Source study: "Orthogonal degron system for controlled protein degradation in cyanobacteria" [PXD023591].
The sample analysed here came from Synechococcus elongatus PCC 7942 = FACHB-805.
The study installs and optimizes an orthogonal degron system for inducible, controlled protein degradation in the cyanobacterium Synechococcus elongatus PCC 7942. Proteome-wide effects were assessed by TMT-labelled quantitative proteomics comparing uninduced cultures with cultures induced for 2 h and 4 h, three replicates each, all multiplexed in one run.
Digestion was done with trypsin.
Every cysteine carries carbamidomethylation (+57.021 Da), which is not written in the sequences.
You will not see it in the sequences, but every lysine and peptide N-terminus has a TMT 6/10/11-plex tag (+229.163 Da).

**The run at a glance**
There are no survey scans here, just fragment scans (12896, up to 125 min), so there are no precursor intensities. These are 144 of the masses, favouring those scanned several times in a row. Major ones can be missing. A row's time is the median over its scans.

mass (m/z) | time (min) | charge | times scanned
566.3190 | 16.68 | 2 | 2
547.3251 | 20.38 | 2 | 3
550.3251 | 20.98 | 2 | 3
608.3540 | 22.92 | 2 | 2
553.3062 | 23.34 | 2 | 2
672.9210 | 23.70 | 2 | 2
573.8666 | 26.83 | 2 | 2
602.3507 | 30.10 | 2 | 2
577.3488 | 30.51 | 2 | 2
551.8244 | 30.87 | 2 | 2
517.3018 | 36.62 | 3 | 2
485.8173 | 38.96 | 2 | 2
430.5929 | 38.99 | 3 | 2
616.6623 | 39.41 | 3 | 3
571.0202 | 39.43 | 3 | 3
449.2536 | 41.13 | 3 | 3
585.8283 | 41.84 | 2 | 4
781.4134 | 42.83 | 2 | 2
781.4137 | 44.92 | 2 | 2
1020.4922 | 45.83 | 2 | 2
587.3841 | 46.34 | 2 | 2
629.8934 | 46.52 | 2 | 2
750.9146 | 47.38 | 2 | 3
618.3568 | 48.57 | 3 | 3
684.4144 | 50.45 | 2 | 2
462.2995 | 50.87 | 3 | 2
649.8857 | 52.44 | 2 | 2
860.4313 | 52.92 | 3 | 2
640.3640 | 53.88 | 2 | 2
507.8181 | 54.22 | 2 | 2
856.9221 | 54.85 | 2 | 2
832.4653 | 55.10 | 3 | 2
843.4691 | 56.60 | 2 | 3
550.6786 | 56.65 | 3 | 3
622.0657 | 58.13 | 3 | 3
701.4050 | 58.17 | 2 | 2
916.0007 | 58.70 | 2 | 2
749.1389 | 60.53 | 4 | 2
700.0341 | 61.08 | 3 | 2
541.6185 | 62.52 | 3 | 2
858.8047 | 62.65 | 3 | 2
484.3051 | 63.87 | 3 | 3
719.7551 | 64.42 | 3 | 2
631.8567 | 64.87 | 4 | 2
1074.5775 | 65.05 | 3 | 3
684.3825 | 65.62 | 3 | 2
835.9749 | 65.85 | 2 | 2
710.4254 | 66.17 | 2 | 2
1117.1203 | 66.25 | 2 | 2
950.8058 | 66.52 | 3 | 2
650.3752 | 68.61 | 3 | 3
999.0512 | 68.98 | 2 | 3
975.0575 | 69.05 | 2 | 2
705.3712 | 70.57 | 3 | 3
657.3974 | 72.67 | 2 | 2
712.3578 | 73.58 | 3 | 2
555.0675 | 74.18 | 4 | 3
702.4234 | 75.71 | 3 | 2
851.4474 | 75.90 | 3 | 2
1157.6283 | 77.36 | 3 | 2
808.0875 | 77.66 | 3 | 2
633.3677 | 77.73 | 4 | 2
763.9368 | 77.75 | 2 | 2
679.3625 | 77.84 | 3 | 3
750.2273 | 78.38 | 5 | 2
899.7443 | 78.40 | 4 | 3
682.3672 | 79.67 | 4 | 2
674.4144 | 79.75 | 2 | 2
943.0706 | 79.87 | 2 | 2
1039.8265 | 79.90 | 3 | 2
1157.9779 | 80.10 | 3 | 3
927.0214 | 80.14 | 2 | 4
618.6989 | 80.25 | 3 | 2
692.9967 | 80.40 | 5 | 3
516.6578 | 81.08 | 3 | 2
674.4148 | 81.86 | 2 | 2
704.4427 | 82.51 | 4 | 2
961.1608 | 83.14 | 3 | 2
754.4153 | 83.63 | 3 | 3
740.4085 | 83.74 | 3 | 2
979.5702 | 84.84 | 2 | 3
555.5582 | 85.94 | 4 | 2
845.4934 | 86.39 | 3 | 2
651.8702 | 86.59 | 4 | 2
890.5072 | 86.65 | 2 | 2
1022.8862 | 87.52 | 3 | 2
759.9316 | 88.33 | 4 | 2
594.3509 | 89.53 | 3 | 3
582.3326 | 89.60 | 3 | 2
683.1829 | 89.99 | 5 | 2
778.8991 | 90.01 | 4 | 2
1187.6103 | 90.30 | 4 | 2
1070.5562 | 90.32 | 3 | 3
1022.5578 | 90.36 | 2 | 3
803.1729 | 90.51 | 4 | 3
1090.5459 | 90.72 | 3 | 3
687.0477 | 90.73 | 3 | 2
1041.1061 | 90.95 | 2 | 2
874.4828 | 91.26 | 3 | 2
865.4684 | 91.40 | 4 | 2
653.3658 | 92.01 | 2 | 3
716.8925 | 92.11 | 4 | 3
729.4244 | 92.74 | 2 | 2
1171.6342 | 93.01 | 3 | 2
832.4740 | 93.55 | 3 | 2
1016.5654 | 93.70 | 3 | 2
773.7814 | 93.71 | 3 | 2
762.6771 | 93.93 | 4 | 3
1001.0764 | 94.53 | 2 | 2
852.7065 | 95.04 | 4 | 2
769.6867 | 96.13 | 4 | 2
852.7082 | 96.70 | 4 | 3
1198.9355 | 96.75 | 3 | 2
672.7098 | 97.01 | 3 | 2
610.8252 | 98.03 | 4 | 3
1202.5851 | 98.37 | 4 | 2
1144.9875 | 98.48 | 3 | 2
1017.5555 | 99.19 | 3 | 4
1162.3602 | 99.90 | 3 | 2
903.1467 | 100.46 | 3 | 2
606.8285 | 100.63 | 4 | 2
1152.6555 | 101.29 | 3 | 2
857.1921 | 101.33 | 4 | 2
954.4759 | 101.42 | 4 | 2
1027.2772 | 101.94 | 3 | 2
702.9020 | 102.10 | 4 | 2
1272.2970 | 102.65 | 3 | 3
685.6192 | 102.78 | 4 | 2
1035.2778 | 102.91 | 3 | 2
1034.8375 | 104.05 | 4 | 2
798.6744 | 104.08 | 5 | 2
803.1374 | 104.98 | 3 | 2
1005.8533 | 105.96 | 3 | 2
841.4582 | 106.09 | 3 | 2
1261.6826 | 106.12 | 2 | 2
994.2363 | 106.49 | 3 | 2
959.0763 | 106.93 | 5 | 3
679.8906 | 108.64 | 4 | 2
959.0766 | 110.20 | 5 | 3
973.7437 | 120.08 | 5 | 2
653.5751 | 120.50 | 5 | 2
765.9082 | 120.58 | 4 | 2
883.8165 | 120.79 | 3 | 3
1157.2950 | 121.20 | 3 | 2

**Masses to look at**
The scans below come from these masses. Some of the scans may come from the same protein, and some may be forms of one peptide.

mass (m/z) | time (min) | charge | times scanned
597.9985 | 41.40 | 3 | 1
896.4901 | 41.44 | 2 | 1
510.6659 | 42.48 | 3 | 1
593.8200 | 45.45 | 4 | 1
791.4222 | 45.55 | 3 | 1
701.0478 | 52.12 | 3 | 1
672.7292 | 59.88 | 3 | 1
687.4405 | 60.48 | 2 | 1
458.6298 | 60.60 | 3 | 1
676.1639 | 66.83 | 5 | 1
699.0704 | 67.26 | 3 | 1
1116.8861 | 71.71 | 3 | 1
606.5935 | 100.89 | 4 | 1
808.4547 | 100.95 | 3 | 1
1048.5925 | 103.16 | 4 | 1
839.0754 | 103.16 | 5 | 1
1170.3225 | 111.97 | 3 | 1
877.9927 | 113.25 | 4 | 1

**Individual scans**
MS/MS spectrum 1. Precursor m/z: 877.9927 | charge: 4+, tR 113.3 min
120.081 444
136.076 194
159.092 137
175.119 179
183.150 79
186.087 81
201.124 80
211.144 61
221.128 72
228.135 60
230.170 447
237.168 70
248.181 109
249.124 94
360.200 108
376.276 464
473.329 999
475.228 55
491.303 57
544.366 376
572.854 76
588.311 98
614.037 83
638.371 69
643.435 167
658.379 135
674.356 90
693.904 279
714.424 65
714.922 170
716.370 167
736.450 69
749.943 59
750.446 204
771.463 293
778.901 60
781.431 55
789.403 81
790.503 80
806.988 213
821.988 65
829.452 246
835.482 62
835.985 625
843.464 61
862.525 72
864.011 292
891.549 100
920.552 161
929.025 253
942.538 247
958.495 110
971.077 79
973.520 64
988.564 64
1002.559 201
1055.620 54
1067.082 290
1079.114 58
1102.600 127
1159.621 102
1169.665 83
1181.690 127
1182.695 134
Candidate: EELLEDKLLEWFEANNSVTFVAPK [highly likely]
Annotation: y2 = 473.329, b10^2 = 835.985, y1 = 376.276, intact tag = 230.170, immonium F = 120.081, y3 = 544.366, b9^2 = 771.463, b13^2 = 1067.082, b11^2 = 929.025, b12^2 = 1002.559, b8^2 = 714.922, y4 = 643.435, immonium W = 159.092, b7^2 = 658.379, b14^2 = 1102.600, b6 = 958.495, b15^2 = 1159.621, y6 = 891.549, int. TF = 249.124, int. AN = 186.087, int. VT = 201.124, y5 = 790.503, int. TF-28 = 221.128, y2^2 = 237.168, b4 = 714.424, b5 = 843.464

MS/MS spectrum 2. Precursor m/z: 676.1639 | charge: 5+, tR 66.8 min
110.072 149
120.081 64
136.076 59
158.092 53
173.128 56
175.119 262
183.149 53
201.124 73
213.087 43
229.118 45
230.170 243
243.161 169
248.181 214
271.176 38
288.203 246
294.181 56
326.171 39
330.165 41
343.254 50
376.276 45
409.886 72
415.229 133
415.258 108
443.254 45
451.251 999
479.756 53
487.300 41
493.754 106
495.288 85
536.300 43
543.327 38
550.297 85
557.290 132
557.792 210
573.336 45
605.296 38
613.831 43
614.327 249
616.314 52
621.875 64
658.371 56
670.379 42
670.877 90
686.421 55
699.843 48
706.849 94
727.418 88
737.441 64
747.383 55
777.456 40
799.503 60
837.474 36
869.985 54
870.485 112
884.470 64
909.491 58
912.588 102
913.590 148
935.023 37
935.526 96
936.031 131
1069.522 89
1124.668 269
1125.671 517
Candidate: GAHPQEHLQPLTVEVLSEICGDHLAQIR [highly likely]
Annotation: y1 = 175.119, b9^2 = 614.327, y2 = 288.203, intact tag = 230.170, immonium H = 110.072, b7^2 = 493.754, y9 = 1069.522, b8^2 = 550.297, b3 = 495.288, b9^3 = 409.886, y6 = 737.441, y8 = 909.491, y13-18^2 = 747.383, y1-17 = 158.092, y12^2 = 699.843, int. LTVE = 443.254, y4 = 487.300, int. TVE = 330.165, y2-17 = 271.176
Likely co-fragmented peptide: ASLREDPDIILVGELR (3+), giving y5 = 573.336, y6 = 686.421, y7 = 799.503, y8 = 912.588, y10 = 1124.668

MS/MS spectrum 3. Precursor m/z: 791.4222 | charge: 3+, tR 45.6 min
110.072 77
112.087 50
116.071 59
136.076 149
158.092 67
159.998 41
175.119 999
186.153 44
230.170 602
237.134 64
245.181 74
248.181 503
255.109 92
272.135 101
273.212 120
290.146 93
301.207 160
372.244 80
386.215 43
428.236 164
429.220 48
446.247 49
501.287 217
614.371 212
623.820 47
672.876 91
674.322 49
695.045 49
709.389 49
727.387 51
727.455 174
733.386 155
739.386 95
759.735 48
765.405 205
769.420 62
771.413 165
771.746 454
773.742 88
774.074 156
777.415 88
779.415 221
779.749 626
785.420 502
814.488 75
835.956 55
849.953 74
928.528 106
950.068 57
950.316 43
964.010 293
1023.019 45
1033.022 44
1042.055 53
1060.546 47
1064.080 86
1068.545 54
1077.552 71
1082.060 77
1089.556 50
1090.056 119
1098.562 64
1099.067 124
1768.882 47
Candidate: AAELLSNYPRPQEIDRDR [almost certain]
Annotation: y1 = 175.119, intact tag = 230.170, b15^2 = 964.010, b3 = 501.287, b4 = 614.371, b5 = 727.455, y3-18 = 428.236, b1 = 301.207, immonium Y = 136.076, a1 = 273.212, b7 = 928.528, y2-18 = 272.135, y2 = 290.146, b10^2 = 672.876, b2 = 372.244, b6 = 814.488, b13^2 = 849.953, y1-17 = 158.092, b16^2 = 1042.055, immonium R-17 = 112.087, y3 = 446.247, y3-17 = 429.220

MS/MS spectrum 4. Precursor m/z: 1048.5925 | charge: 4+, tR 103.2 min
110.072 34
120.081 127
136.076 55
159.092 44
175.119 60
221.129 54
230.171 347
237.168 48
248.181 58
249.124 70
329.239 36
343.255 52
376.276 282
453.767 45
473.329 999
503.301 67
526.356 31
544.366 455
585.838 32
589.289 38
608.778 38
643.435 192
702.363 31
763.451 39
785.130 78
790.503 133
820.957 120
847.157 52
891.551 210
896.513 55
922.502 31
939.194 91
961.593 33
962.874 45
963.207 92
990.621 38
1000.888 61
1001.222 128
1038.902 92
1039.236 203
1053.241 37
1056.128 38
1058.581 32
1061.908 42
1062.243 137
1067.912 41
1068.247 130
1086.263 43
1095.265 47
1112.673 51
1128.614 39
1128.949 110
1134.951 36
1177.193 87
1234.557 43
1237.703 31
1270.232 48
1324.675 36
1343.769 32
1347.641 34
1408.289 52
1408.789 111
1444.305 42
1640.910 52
Compared with scan 1, the neutral mass is about 682.40 Da heavier. Recurring here: scan 1's y1, y2, y2^2, y3, y4, y5 and y6. Shifted by that mass, divided by the ion's charge: that scan's b6 to 1640.910 (b12 here), b8^2 to 1056.128 (b14^2 here), b9^2 to 1112.673 (b15^2 here), b10^2 to 1177.193 (b16^2 here), b11^2 to 1270.232 (b17^2 here).
Candidate: LNTVVREELLEDKLLEWFEANNSVTFVAPK [almost certain]
Annotation: y2 = 473.329, y3 = 544.366, intact tag = 230.171, y1 = 376.276, y6 = 891.551, b22^3 isotope = 1039.236, y4 = 643.435, y5 = 790.503, b23^3 isotope = 1068.247, b21^3 isotope = 1001.222, immonium F = 120.081, b12^2 = 820.957, b19^2 isotope = 1408.789, b22^3 = 1038.902, b20^3 isotope = 963.207, b19^3 = 939.194, b16^2 = 1177.193, b16^3 = 785.130, int. TF = 249.124, b21^3 = 1000.888, int. TF-28 = 221.129, b17^3 = 847.157, b12 = 1640.910, b19^2 = 1408.289, b1 = 343.255, b15^2 = 1112.673, b17^2 = 1270.232, y2^2 = 237.168, b20^3 = 962.874, immonium W = 159.092, b23^3 = 1067.912, b11^2 = 763.451, y7 = 990.621, b14^2 = 1056.128, b18^2 = 1343.769, b8^2 = 585.838, y3-18 = 526.356

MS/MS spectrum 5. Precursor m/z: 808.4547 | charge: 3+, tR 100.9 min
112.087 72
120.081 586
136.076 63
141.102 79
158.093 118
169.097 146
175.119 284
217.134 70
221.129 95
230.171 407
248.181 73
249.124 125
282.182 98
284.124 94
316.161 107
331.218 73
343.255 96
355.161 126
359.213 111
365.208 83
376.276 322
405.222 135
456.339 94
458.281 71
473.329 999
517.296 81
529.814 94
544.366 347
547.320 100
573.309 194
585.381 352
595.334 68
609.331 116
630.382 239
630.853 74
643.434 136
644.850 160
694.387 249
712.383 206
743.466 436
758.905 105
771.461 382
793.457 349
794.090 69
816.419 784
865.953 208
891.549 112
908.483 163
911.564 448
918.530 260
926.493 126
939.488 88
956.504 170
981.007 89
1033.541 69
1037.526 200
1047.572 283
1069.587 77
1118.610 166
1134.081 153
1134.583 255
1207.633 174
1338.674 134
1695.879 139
Compared with scan 1, the neutral mass is about 1085.60 Da lighter. Shared peaks include scan 1's y1, y2, y3, y4 and y6.
Candidate: LLEWFEANNSVTFVAPK [almost certain]
Annotation: y2 = 473.329, immonium F = 120.081, a4 = 743.466, intact tag = 230.171, b4 = 771.461, b3 = 585.381, y3 = 544.366, y1 = 376.276, b6 = 1047.572, b5 = 918.530, b7 = 1118.610, y4 = 643.434, y6 = 891.549, b1 = 343.255, b2 = 456.339
Likely co-fragmented peptide: EVDRPFLMAVEDVFTITGR (3+), giving y1 = 175.119, b2 = 458.281, y5 = 547.320, b3 = 573.309, y6 = 694.387, y7 = 793.457, y8 = 908.483, y9 = 1037.526, y11 = 1207.633, y12 = 1338.674, y15 = 1695.879

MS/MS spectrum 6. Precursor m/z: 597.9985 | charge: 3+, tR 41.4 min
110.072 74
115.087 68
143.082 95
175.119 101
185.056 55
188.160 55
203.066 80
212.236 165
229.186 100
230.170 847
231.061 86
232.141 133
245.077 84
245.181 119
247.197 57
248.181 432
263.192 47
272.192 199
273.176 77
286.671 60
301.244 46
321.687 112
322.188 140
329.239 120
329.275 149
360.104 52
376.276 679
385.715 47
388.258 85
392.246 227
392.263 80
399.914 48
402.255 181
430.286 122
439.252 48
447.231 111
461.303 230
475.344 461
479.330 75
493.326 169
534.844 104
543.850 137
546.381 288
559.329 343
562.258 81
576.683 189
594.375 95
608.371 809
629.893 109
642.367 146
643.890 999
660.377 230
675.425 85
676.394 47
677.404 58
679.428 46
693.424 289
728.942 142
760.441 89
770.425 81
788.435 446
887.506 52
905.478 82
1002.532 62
Candidate: VTETQVDDEAVK [almost certain]
Annotation: intact tag = 230.170, y1 = 376.276, y2 = 475.344, b5 = 788.435, b3 = 559.329, y3 = 546.381, b4 = 660.377, b4-18 = 642.367, b2 = 430.286, b1 = 329.239, a5 = 760.441, y4 = 675.425, y6 = 905.478, b5-18 = 770.425, b7 = 1002.532, int. DDE = 360.104, b6 = 887.506, a1 = 301.244

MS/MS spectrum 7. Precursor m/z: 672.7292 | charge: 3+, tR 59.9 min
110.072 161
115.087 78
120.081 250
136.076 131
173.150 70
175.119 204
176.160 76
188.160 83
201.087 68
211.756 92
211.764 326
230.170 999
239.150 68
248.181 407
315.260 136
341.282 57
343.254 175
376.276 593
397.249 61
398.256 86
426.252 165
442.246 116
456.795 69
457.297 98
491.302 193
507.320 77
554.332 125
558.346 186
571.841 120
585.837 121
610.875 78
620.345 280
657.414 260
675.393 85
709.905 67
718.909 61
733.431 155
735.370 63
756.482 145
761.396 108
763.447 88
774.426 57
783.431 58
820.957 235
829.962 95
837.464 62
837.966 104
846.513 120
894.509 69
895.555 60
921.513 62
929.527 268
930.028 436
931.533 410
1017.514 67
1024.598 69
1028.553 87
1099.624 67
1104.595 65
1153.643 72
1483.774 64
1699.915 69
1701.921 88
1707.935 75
Relative to scan 4, this peptide measures about 2175.18 Da lighter. Shared peaks include that scan's b1, b8^2, b11^2, b12^2 and y1.
Candidate: LNTVVREELLEDK [almost certain]
Annotation: intact tag = 230.170, y1 = 376.276, y3 = 620.345, b4 = 657.414, b12^2 = 820.957, y2 = 491.302, b3 = 558.346, b1 = 343.254, y4 = 733.431, b5 = 756.482, a1 = 315.260, b8^2 = 585.837, y5 = 846.513, y12^2 isotope = 837.966, b2 = 457.297, b11^2 = 763.447, b8-17 = 1153.643, b6^2 = 456.795, b7-17 = 1024.598, y7 = 1104.595, y12^2 = 837.464, b6-17 = 895.555

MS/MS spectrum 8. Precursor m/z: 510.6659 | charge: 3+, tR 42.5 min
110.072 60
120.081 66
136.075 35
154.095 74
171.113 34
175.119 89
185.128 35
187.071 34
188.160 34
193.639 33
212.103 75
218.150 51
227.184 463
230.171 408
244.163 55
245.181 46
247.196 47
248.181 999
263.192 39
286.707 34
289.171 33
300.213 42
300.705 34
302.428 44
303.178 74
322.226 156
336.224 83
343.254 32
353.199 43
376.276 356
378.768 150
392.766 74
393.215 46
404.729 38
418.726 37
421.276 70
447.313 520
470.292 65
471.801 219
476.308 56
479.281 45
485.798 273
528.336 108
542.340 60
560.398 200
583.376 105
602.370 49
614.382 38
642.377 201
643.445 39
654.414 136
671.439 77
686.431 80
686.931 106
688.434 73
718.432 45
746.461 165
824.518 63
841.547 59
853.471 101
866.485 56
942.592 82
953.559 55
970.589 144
Candidate: RTIALGELAK [almost certain]
Annotation: y2 = 447.313, intact tag = 230.171, y1 = 376.276, b7^2 = 485.798, y3 = 560.398, y5 = 746.461, b7 = 970.589, b4-17 = 654.414, b3-17 = 583.376, b4^2 = 336.224, a7 = 942.592, b4 = 671.439, b5^2 = 392.766, b6^2 = 421.276, b2-17 = 470.292, b6-17 = 824.518, b8^2 = 542.340, b6 = 841.547, b7-17 = 953.559, b2^2 = 244.163, a4 = 643.445, b3^2 = 300.705, b1^2 = 193.639

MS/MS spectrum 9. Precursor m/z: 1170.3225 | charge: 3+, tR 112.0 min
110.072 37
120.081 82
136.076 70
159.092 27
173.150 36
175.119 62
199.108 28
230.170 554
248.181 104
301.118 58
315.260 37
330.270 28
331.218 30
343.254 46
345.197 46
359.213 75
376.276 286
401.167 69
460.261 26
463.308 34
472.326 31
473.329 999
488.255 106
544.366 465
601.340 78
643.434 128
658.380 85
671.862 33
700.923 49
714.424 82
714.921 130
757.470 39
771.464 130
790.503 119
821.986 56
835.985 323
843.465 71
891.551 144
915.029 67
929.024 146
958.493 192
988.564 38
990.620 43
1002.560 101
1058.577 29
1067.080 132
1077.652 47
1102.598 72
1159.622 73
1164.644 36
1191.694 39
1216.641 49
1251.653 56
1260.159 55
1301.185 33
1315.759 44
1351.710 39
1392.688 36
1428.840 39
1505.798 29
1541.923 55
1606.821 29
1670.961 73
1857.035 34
Same neutral mass as scan 1, in a different charge state. Shared peaks include that scan's b14^2, b15^2, y1, y2, y3, y4, y5 and y6.
Candidate: EELLEDKLLEWFEANNSVTFVAPK [highly likely]
Annotation: y2 = 473.329, intact tag = 230.170, y3 = 544.366, b10^2 = 835.985, y1 = 376.276, b6 = 958.493, b11^2 = 929.024, y6 = 891.551, b13^2 = 1067.080, b9^2 = 771.464, b8^2 = 714.921, y4 = 643.434, y5 = 790.503, b2 = 488.255, b12^2 = 1002.560, b7^2 = 658.380, immonium F = 120.081, b4 = 714.424, b3 = 601.340, b1 = 359.213, b15^2 = 1159.622, b10 = 1670.961, b14^2 = 1102.598, b5 = 843.465, b17-17^2 = 1251.653, b17^2 = 1260.159, b9 = 1541.923, b16^2 = 1216.641, y8 = 1077.652, b7 = 1315.759, y7 = 990.620, y9 = 1191.694, b8 = 1428.840, b19-17^2 = 1351.710, precursor-17^3 = 1164.644, b11 = 1857.035, b18-17^2 = 1301.185, a1 = 331.218, b13-17^2 = 1058.577, immonium W = 159.092, a2 = 460.261

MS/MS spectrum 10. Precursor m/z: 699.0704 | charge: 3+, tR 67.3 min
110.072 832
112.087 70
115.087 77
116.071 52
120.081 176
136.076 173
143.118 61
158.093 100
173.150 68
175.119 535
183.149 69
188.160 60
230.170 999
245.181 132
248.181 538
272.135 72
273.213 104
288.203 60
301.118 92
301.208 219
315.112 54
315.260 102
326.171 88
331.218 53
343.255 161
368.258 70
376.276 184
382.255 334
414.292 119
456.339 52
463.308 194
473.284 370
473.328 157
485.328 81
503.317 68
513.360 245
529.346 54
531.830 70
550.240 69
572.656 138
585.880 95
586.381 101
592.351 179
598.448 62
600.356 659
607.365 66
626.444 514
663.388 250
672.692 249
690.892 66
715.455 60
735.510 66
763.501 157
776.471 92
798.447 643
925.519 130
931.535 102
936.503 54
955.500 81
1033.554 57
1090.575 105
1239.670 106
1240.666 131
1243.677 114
Candidate: ILGLHLEGPCLAESK [almost certain]
Annotation: intact tag = 230.170, immonium H = 110.072, b4 = 626.444, b5^2 = 382.255, y4 = 663.388, b3 = 513.360, y2 = 463.308, y1 = 376.276, y3 = 592.351, b1 = 343.255, b5 = 763.501, y8 = 1090.575, a1 = 315.260, y5 = 776.471, b8^2 = 531.830, b7^2 = 503.317, a5 = 735.510, a4 = 598.448, y7 = 1033.554, int. GPC = 315.112, y6 = 936.503, b2 = 456.339
Likely co-fragmented peptide: AIADPLDALNR (2+), giving y1 = 175.119, b2 = 414.292, y4 = 473.284, b3 = 485.328, b4 = 600.356, y7 = 798.447, b7 = 925.519

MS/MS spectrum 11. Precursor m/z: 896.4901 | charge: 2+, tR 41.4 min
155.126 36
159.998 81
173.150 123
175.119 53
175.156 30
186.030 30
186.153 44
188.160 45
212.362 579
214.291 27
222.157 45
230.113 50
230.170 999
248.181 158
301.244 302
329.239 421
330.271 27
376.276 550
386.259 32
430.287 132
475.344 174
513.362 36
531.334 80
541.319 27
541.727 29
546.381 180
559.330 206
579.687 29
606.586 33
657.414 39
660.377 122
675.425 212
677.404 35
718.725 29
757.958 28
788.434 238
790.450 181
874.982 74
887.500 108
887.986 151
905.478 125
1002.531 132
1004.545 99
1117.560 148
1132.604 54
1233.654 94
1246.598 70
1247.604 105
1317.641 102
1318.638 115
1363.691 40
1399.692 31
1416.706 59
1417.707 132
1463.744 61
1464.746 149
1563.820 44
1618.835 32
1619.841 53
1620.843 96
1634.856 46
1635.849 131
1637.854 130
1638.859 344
The same neutral mass as scan 6, in a different charge state and at about the same time. The peaks in common include that scan's b5, b6, b7, y1, y2, y3, y4 and y6.
Candidate: VTETQVDDEAVK [almost certain]
Annotation: intact tag = 230.170, y1 = 376.276, b1 = 329.239, a1 = 301.244, b5 = 788.434, y4 = 675.425, b3 = 559.330, y5 = 790.450, y3 = 546.381, y2 = 475.344, precursor-17^2 = 887.986, b8 = 1117.560, b7 = 1002.531, b2 = 430.287, y6 = 905.478, b4 = 660.377, b10 isotope = 1318.638, b6 = 887.500, b9 isotope = 1247.604, b10 = 1317.641, y7 = 1004.545, y9 = 1233.654, a3 = 531.334, b9 = 1246.598, y11 = 1463.744, b11 = 1416.706, y8 = 1132.604, int. TQ = 230.113, y4-18 = 657.414, b3-18 = 541.319

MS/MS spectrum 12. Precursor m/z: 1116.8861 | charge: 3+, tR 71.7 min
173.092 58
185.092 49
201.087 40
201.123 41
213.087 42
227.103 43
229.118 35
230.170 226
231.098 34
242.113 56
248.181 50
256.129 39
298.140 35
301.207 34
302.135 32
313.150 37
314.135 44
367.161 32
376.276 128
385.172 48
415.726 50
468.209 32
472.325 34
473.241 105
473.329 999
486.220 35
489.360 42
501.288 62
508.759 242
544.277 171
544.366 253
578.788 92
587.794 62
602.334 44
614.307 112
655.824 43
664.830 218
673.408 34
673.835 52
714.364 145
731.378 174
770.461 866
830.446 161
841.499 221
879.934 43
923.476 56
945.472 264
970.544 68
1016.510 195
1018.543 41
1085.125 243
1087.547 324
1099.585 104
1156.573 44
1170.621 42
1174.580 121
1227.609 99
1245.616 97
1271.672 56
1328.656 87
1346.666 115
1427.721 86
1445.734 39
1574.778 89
Candidate: AAETEVDAASATVETTATETAEEAPEAPK [almost certain]
Annotation: y2 = 473.329, y5 = 770.461, b9 = 1087.547, b7 = 945.472, y3 = 544.366, intact tag = 230.170, y6 = 841.499, b8 = 1016.510, b5 = 731.378, b6 = 830.446, y1 = 376.276, b10 = 1174.580, b12 = 1346.666, y8 = 1099.585, b11-18 = 1227.609, b11 = 1245.616, b14 = 1574.778, b12-18 = 1328.656, b13-18 = 1427.721, y7 = 970.544, b3 = 501.288, int. AT = 173.092, y10 = 1271.672, b4 = 602.334, b10-18 = 1156.573, int. PE = 227.103, int. ET-18 = 213.087, y9 = 1170.621, int. TV = 201.123, int. AE = 201.087, b13 = 1445.734, int. EV = 229.118, int. EAP = 298.140, int. ET = 231.098, b1 = 301.207, y4 = 673.408, int. AET = 302.135

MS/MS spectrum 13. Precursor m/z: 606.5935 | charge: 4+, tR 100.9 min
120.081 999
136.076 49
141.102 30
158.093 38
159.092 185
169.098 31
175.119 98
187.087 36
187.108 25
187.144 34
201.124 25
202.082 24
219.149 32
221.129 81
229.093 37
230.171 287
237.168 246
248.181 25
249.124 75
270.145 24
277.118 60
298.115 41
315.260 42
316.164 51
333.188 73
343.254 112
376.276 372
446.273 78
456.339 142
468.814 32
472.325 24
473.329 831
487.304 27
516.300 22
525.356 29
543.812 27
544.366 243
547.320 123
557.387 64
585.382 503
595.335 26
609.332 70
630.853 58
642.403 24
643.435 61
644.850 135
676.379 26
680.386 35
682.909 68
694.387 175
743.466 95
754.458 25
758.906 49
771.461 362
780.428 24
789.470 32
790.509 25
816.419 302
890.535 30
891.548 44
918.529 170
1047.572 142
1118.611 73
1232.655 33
The same neutral mass as scan 5, in a different charge state and at about the same time. The peaks in common include scan 5's b5, b6, b7, y1, y2, y3, y4 and y6.
Candidate: LLEWFEANNSVTFVAPK [almost certain]
Annotation: immonium F = 120.081, y2 = 473.329, b3 = 585.382, y1 = 376.276, b4 = 771.461, intact tag = 230.171, y2^2 = 237.168, y3 = 544.366, immonium W = 159.092, b5 = 918.529, b2 = 456.339, b6 = 1047.572, b1 = 343.254, a4 = 743.466, int. TF-28 = 221.129, int. TF = 249.124, b7 = 1118.611, a3 = 557.387, y4 = 643.435, int. FE = 277.118, y6 = 891.548, a1 = 315.260, int. NN = 229.093, b8 = 1232.655, int. AP = 169.098, a5 = 890.535, int. AP-28 = 141.102, y7-17^2 = 487.304, int. VT = 201.124, int. SV = 187.108, y5 = 790.509, int. NS = 202.082
Likely co-fragmented peptide: EVDRPFLMAVEDVFTITGR (4+), giving y1 = 175.119, y3 = 333.188, y4 = 446.273, y5 = 547.320, y6 = 694.387

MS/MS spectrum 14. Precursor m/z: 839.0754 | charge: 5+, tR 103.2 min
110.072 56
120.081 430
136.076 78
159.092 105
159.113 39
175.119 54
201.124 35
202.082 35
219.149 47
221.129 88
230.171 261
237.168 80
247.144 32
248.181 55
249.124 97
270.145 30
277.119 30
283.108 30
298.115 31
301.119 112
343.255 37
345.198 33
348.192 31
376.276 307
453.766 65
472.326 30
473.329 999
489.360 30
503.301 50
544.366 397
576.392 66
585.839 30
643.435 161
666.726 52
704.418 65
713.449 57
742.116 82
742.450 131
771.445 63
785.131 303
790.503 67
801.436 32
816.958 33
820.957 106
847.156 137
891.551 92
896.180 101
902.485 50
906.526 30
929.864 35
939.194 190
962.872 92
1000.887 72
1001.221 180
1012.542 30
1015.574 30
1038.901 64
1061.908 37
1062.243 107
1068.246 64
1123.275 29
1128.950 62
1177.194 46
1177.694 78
Same neutral mass as scan 4, in a different charge state and at about the same time. The peaks in common include that scan's b22^3, y1, y2, y2^2, y3, y4, y5 and y6.
Candidate: LNTVVREELLEDKLLEWFEANNSVTFVAPK [almost certain]
Annotation: y2 = 473.329, immonium F = 120.081, y3 = 544.366, y1 = 376.276, b16^3 = 785.131, intact tag = 230.171, b19^3 = 939.194, b21^3 isotope = 1001.221, y4 = 643.435, b17^3 = 847.156, b15^3 isotope = 742.450, b12^2 = 820.957, immonium W = 159.092, b18^3 = 896.180, int. TF = 249.124, b20^3 = 962.872, y6 = 891.551, int. TF-28 = 221.129, b15^3 = 742.116, y2^2 = 237.168, b16^2 isotope = 1177.694, b21^3 = 1000.887, y5 = 790.503, b14^3 = 704.418, b22^3 = 1038.901, b13^3 = 666.726, int. FV-28 = 219.149, b16^2 = 1177.194, b1 = 343.255, int. NS = 202.082, int. TV = 201.124, int. FV = 247.144, int. VTF = 348.192, int. FE = 277.119, b8^2 = 585.839

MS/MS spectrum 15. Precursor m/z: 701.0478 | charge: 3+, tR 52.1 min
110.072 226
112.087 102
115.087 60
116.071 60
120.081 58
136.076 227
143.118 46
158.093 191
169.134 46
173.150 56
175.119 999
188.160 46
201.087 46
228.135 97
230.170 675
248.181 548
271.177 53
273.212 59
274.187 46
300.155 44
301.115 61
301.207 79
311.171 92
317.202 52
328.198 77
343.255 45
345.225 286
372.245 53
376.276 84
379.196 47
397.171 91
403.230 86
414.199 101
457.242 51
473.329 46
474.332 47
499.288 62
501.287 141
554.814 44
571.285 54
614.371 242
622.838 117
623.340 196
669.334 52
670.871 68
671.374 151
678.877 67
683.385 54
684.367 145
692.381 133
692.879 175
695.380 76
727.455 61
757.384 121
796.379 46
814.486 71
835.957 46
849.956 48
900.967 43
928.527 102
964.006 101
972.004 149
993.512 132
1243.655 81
Relative to scan 3, this peptide measures about 271.12 Da lighter. Recurring here: scan 3's b3, b4, b5, b6, b7, b13^2, b15^2 and y1.
Candidate: AAELLSNYPRPQEIDR [almost certain]
Annotation: y1 = 175.119, intact tag = 230.170, b4 = 614.371, immonium Y = 136.076, y1-17 = 158.093, b3 = 501.287, y8-17 = 993.512, y6 = 757.384, immonium R-17 = 112.087, b7 = 928.527, b15^2 = 964.006, y3 = 403.230, b1 = 301.207, b6 = 814.486, b5 = 727.455, a1 = 273.212, b2 = 372.245, y7^2 = 457.242, b13^2 = 849.956, y6^2 = 379.196, y15^2 = 900.967

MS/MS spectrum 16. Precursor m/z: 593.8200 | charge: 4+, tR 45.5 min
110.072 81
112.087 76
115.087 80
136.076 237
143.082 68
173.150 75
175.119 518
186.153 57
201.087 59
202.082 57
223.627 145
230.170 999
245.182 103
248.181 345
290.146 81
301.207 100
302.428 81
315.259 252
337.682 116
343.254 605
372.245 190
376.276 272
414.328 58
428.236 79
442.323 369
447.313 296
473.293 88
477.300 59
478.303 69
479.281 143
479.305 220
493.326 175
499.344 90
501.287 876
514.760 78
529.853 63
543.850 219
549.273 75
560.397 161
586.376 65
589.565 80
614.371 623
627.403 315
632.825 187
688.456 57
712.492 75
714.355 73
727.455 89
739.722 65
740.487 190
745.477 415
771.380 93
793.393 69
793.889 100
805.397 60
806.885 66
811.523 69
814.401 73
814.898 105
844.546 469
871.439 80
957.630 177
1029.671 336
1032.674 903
The same neutral mass as scan 3, at another charge and at about the same time. The peaks in common include that scan's b1, b2, b3, b4, b5, y1 and y2.
Candidate: AAELLSNYPRPQEIDRDR [almost certain]
Annotation: intact tag = 230.170, b3 = 501.287, b4 = 614.371, y1 = 175.119, immonium Y = 136.076, b2 = 372.245, y10-17^2 = 632.825, y3^2 = 223.627, y5^2 = 337.682, y13-17^2 = 814.898, b1 = 301.207, y12-17^2 = 771.380, b5 = 727.455, a3 = 473.293, y2 = 290.146, y14-17^2 = 871.439, precursor-17^4 = 589.565, y3-18 = 428.236, y8^2 = 514.760, immonium R-17 = 112.087, y13^3 = 549.273, y13-18^2 = 814.401, y11-17^2 = 714.355, a4 = 586.376
Likely co-fragmented peptide: LVGQIAK (2+), giving y1 = 376.276, b2 = 442.323, y2 = 447.313, b3 = 499.344, y3 = 560.397, b4 = 627.403, y4 = 688.456, b5 = 740.487, y5 = 745.477, b6 = 811.523, y6 = 844.546

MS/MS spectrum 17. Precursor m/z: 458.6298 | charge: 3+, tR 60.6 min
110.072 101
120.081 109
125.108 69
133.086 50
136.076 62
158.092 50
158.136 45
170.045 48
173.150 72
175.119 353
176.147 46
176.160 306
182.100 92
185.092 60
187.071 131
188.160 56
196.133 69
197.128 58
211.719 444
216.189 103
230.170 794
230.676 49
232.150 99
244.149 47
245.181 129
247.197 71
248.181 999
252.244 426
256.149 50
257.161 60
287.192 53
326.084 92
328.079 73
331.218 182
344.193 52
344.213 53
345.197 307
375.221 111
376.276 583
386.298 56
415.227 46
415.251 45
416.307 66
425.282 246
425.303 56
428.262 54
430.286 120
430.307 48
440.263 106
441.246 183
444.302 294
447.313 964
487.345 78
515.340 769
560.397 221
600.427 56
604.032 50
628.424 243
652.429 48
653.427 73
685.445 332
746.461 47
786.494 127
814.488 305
Relative to scan 8, the neutral mass is about 156.11 Da lighter. Recurring here: scan 8's y1, y2, y3 and y5. Shifted by that mass: that scan's b4 to 515.340 (b3 here), b6 to 685.445 (b5 here), b7 to 814.488 (b6 here).
Candidate: TIALGELAK [almost certain]
Annotation: y2 = 447.313, intact tag = 230.170, b3 = 515.340, y1 = 376.276, b5 = 685.445, b6 = 814.488, b2 = 444.302, b4 = 628.424, y3 = 560.397, b1 = 331.218, a6 = 786.494, y2-17 = 430.286, a3 = 487.345, a2 = 416.307, a4 = 600.427, y5 = 746.461

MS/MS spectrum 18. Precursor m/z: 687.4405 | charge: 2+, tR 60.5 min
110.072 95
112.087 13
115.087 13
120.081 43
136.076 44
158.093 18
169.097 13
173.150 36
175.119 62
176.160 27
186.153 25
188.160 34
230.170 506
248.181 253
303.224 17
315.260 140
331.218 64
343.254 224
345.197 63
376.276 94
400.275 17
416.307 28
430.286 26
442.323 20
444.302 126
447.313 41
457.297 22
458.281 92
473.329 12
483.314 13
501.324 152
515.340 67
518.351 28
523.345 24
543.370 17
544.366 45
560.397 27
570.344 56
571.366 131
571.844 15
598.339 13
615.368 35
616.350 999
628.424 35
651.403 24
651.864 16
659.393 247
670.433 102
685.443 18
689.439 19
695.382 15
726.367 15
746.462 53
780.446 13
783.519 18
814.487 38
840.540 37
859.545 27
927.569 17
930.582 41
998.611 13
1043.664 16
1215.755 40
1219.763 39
Same neutral mass as scan 17, at another charge and at about the same time. Shared peaks include scan 17's b3, b4, b5, b6, y1, y2, y3 and y5.
Candidate: TIALGELAK [almost certain]
Annotation: intact tag = 230.170, b2 = 444.302, y1 = 376.276, b3 = 515.340, b1 = 331.218, y5 = 746.462, y7 = 930.582, y2 = 447.313, b6 = 814.487, b4 = 628.424, a2 = 416.307, y3 = 560.397, y6 = 859.545, y2-17 = 430.286, y4 = 689.439, b5 = 685.443, y3-17 = 543.370, b7 = 927.569, a1 = 303.224, y8 = 1043.664, b8 = 998.611

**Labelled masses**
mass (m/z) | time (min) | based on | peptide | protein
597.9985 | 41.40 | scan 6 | VTETQVDDEAVK | tig
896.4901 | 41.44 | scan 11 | VTETQVDDEAVK | tig
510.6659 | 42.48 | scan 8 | RTIALGELAK | tig
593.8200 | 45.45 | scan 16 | AAELLSNYPRPQEIDRDR | tig
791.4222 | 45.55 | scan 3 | AAELLSNYPRPQEIDRDR | tig
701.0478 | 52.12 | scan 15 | AAELLSNYPRPQEIDR | tig
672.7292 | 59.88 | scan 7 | LNTVVREELLEDK | tig
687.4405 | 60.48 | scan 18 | TIALGELAK | tig
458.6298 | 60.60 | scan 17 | TIALGELAK | tig
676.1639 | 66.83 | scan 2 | GAHPQEHLQPLTVEVLSEICGDHLAQIR | Putative N-acetylglucosamine-6-phosphate deacetylase (Q8GMR2)
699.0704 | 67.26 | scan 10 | ILGLHLEGPCLAESK | Putative N-acetylglucosamine-6-phosphate deacetylase (Q8GMR2)
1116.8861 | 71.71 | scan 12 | AAETEVDAASATVETTATETAEEAPEAPK | tig
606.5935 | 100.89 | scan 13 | LLEWFEANNSVTFVAPK | tig
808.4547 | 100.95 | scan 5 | LLEWFEANNSVTFVAPK | tig
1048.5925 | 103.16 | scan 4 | LNTVVREELLEDKLLEWFEANNSVTFVAPK | tig
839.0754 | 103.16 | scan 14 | LNTVVREELLEDKLLEWFEANNSVTFVAPK | tig
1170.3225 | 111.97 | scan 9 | EELLEDKLLEWFEANNSVTFVAPK | tig
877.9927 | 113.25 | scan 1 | EELLEDKLLEWFEANNSVTFVAPK | tig

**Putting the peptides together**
- Scans 1, 3, 4, 5, 6, 7, 8, 9, 11, 12, 13, 14, 15, 16, 17 and 18: 10 peptides of Trigger factor (tig, Q935Z3). These scans cover residues 366-387 and 390-466 of its 474 residues.
- Scans 2 and 10: 2 peptides of Putative N-acetylglucosamine-6-phosphate deacetylase (sek0030, Q8GMR2). These scans cover residues 135-149 and 151-178 of its 404 residues.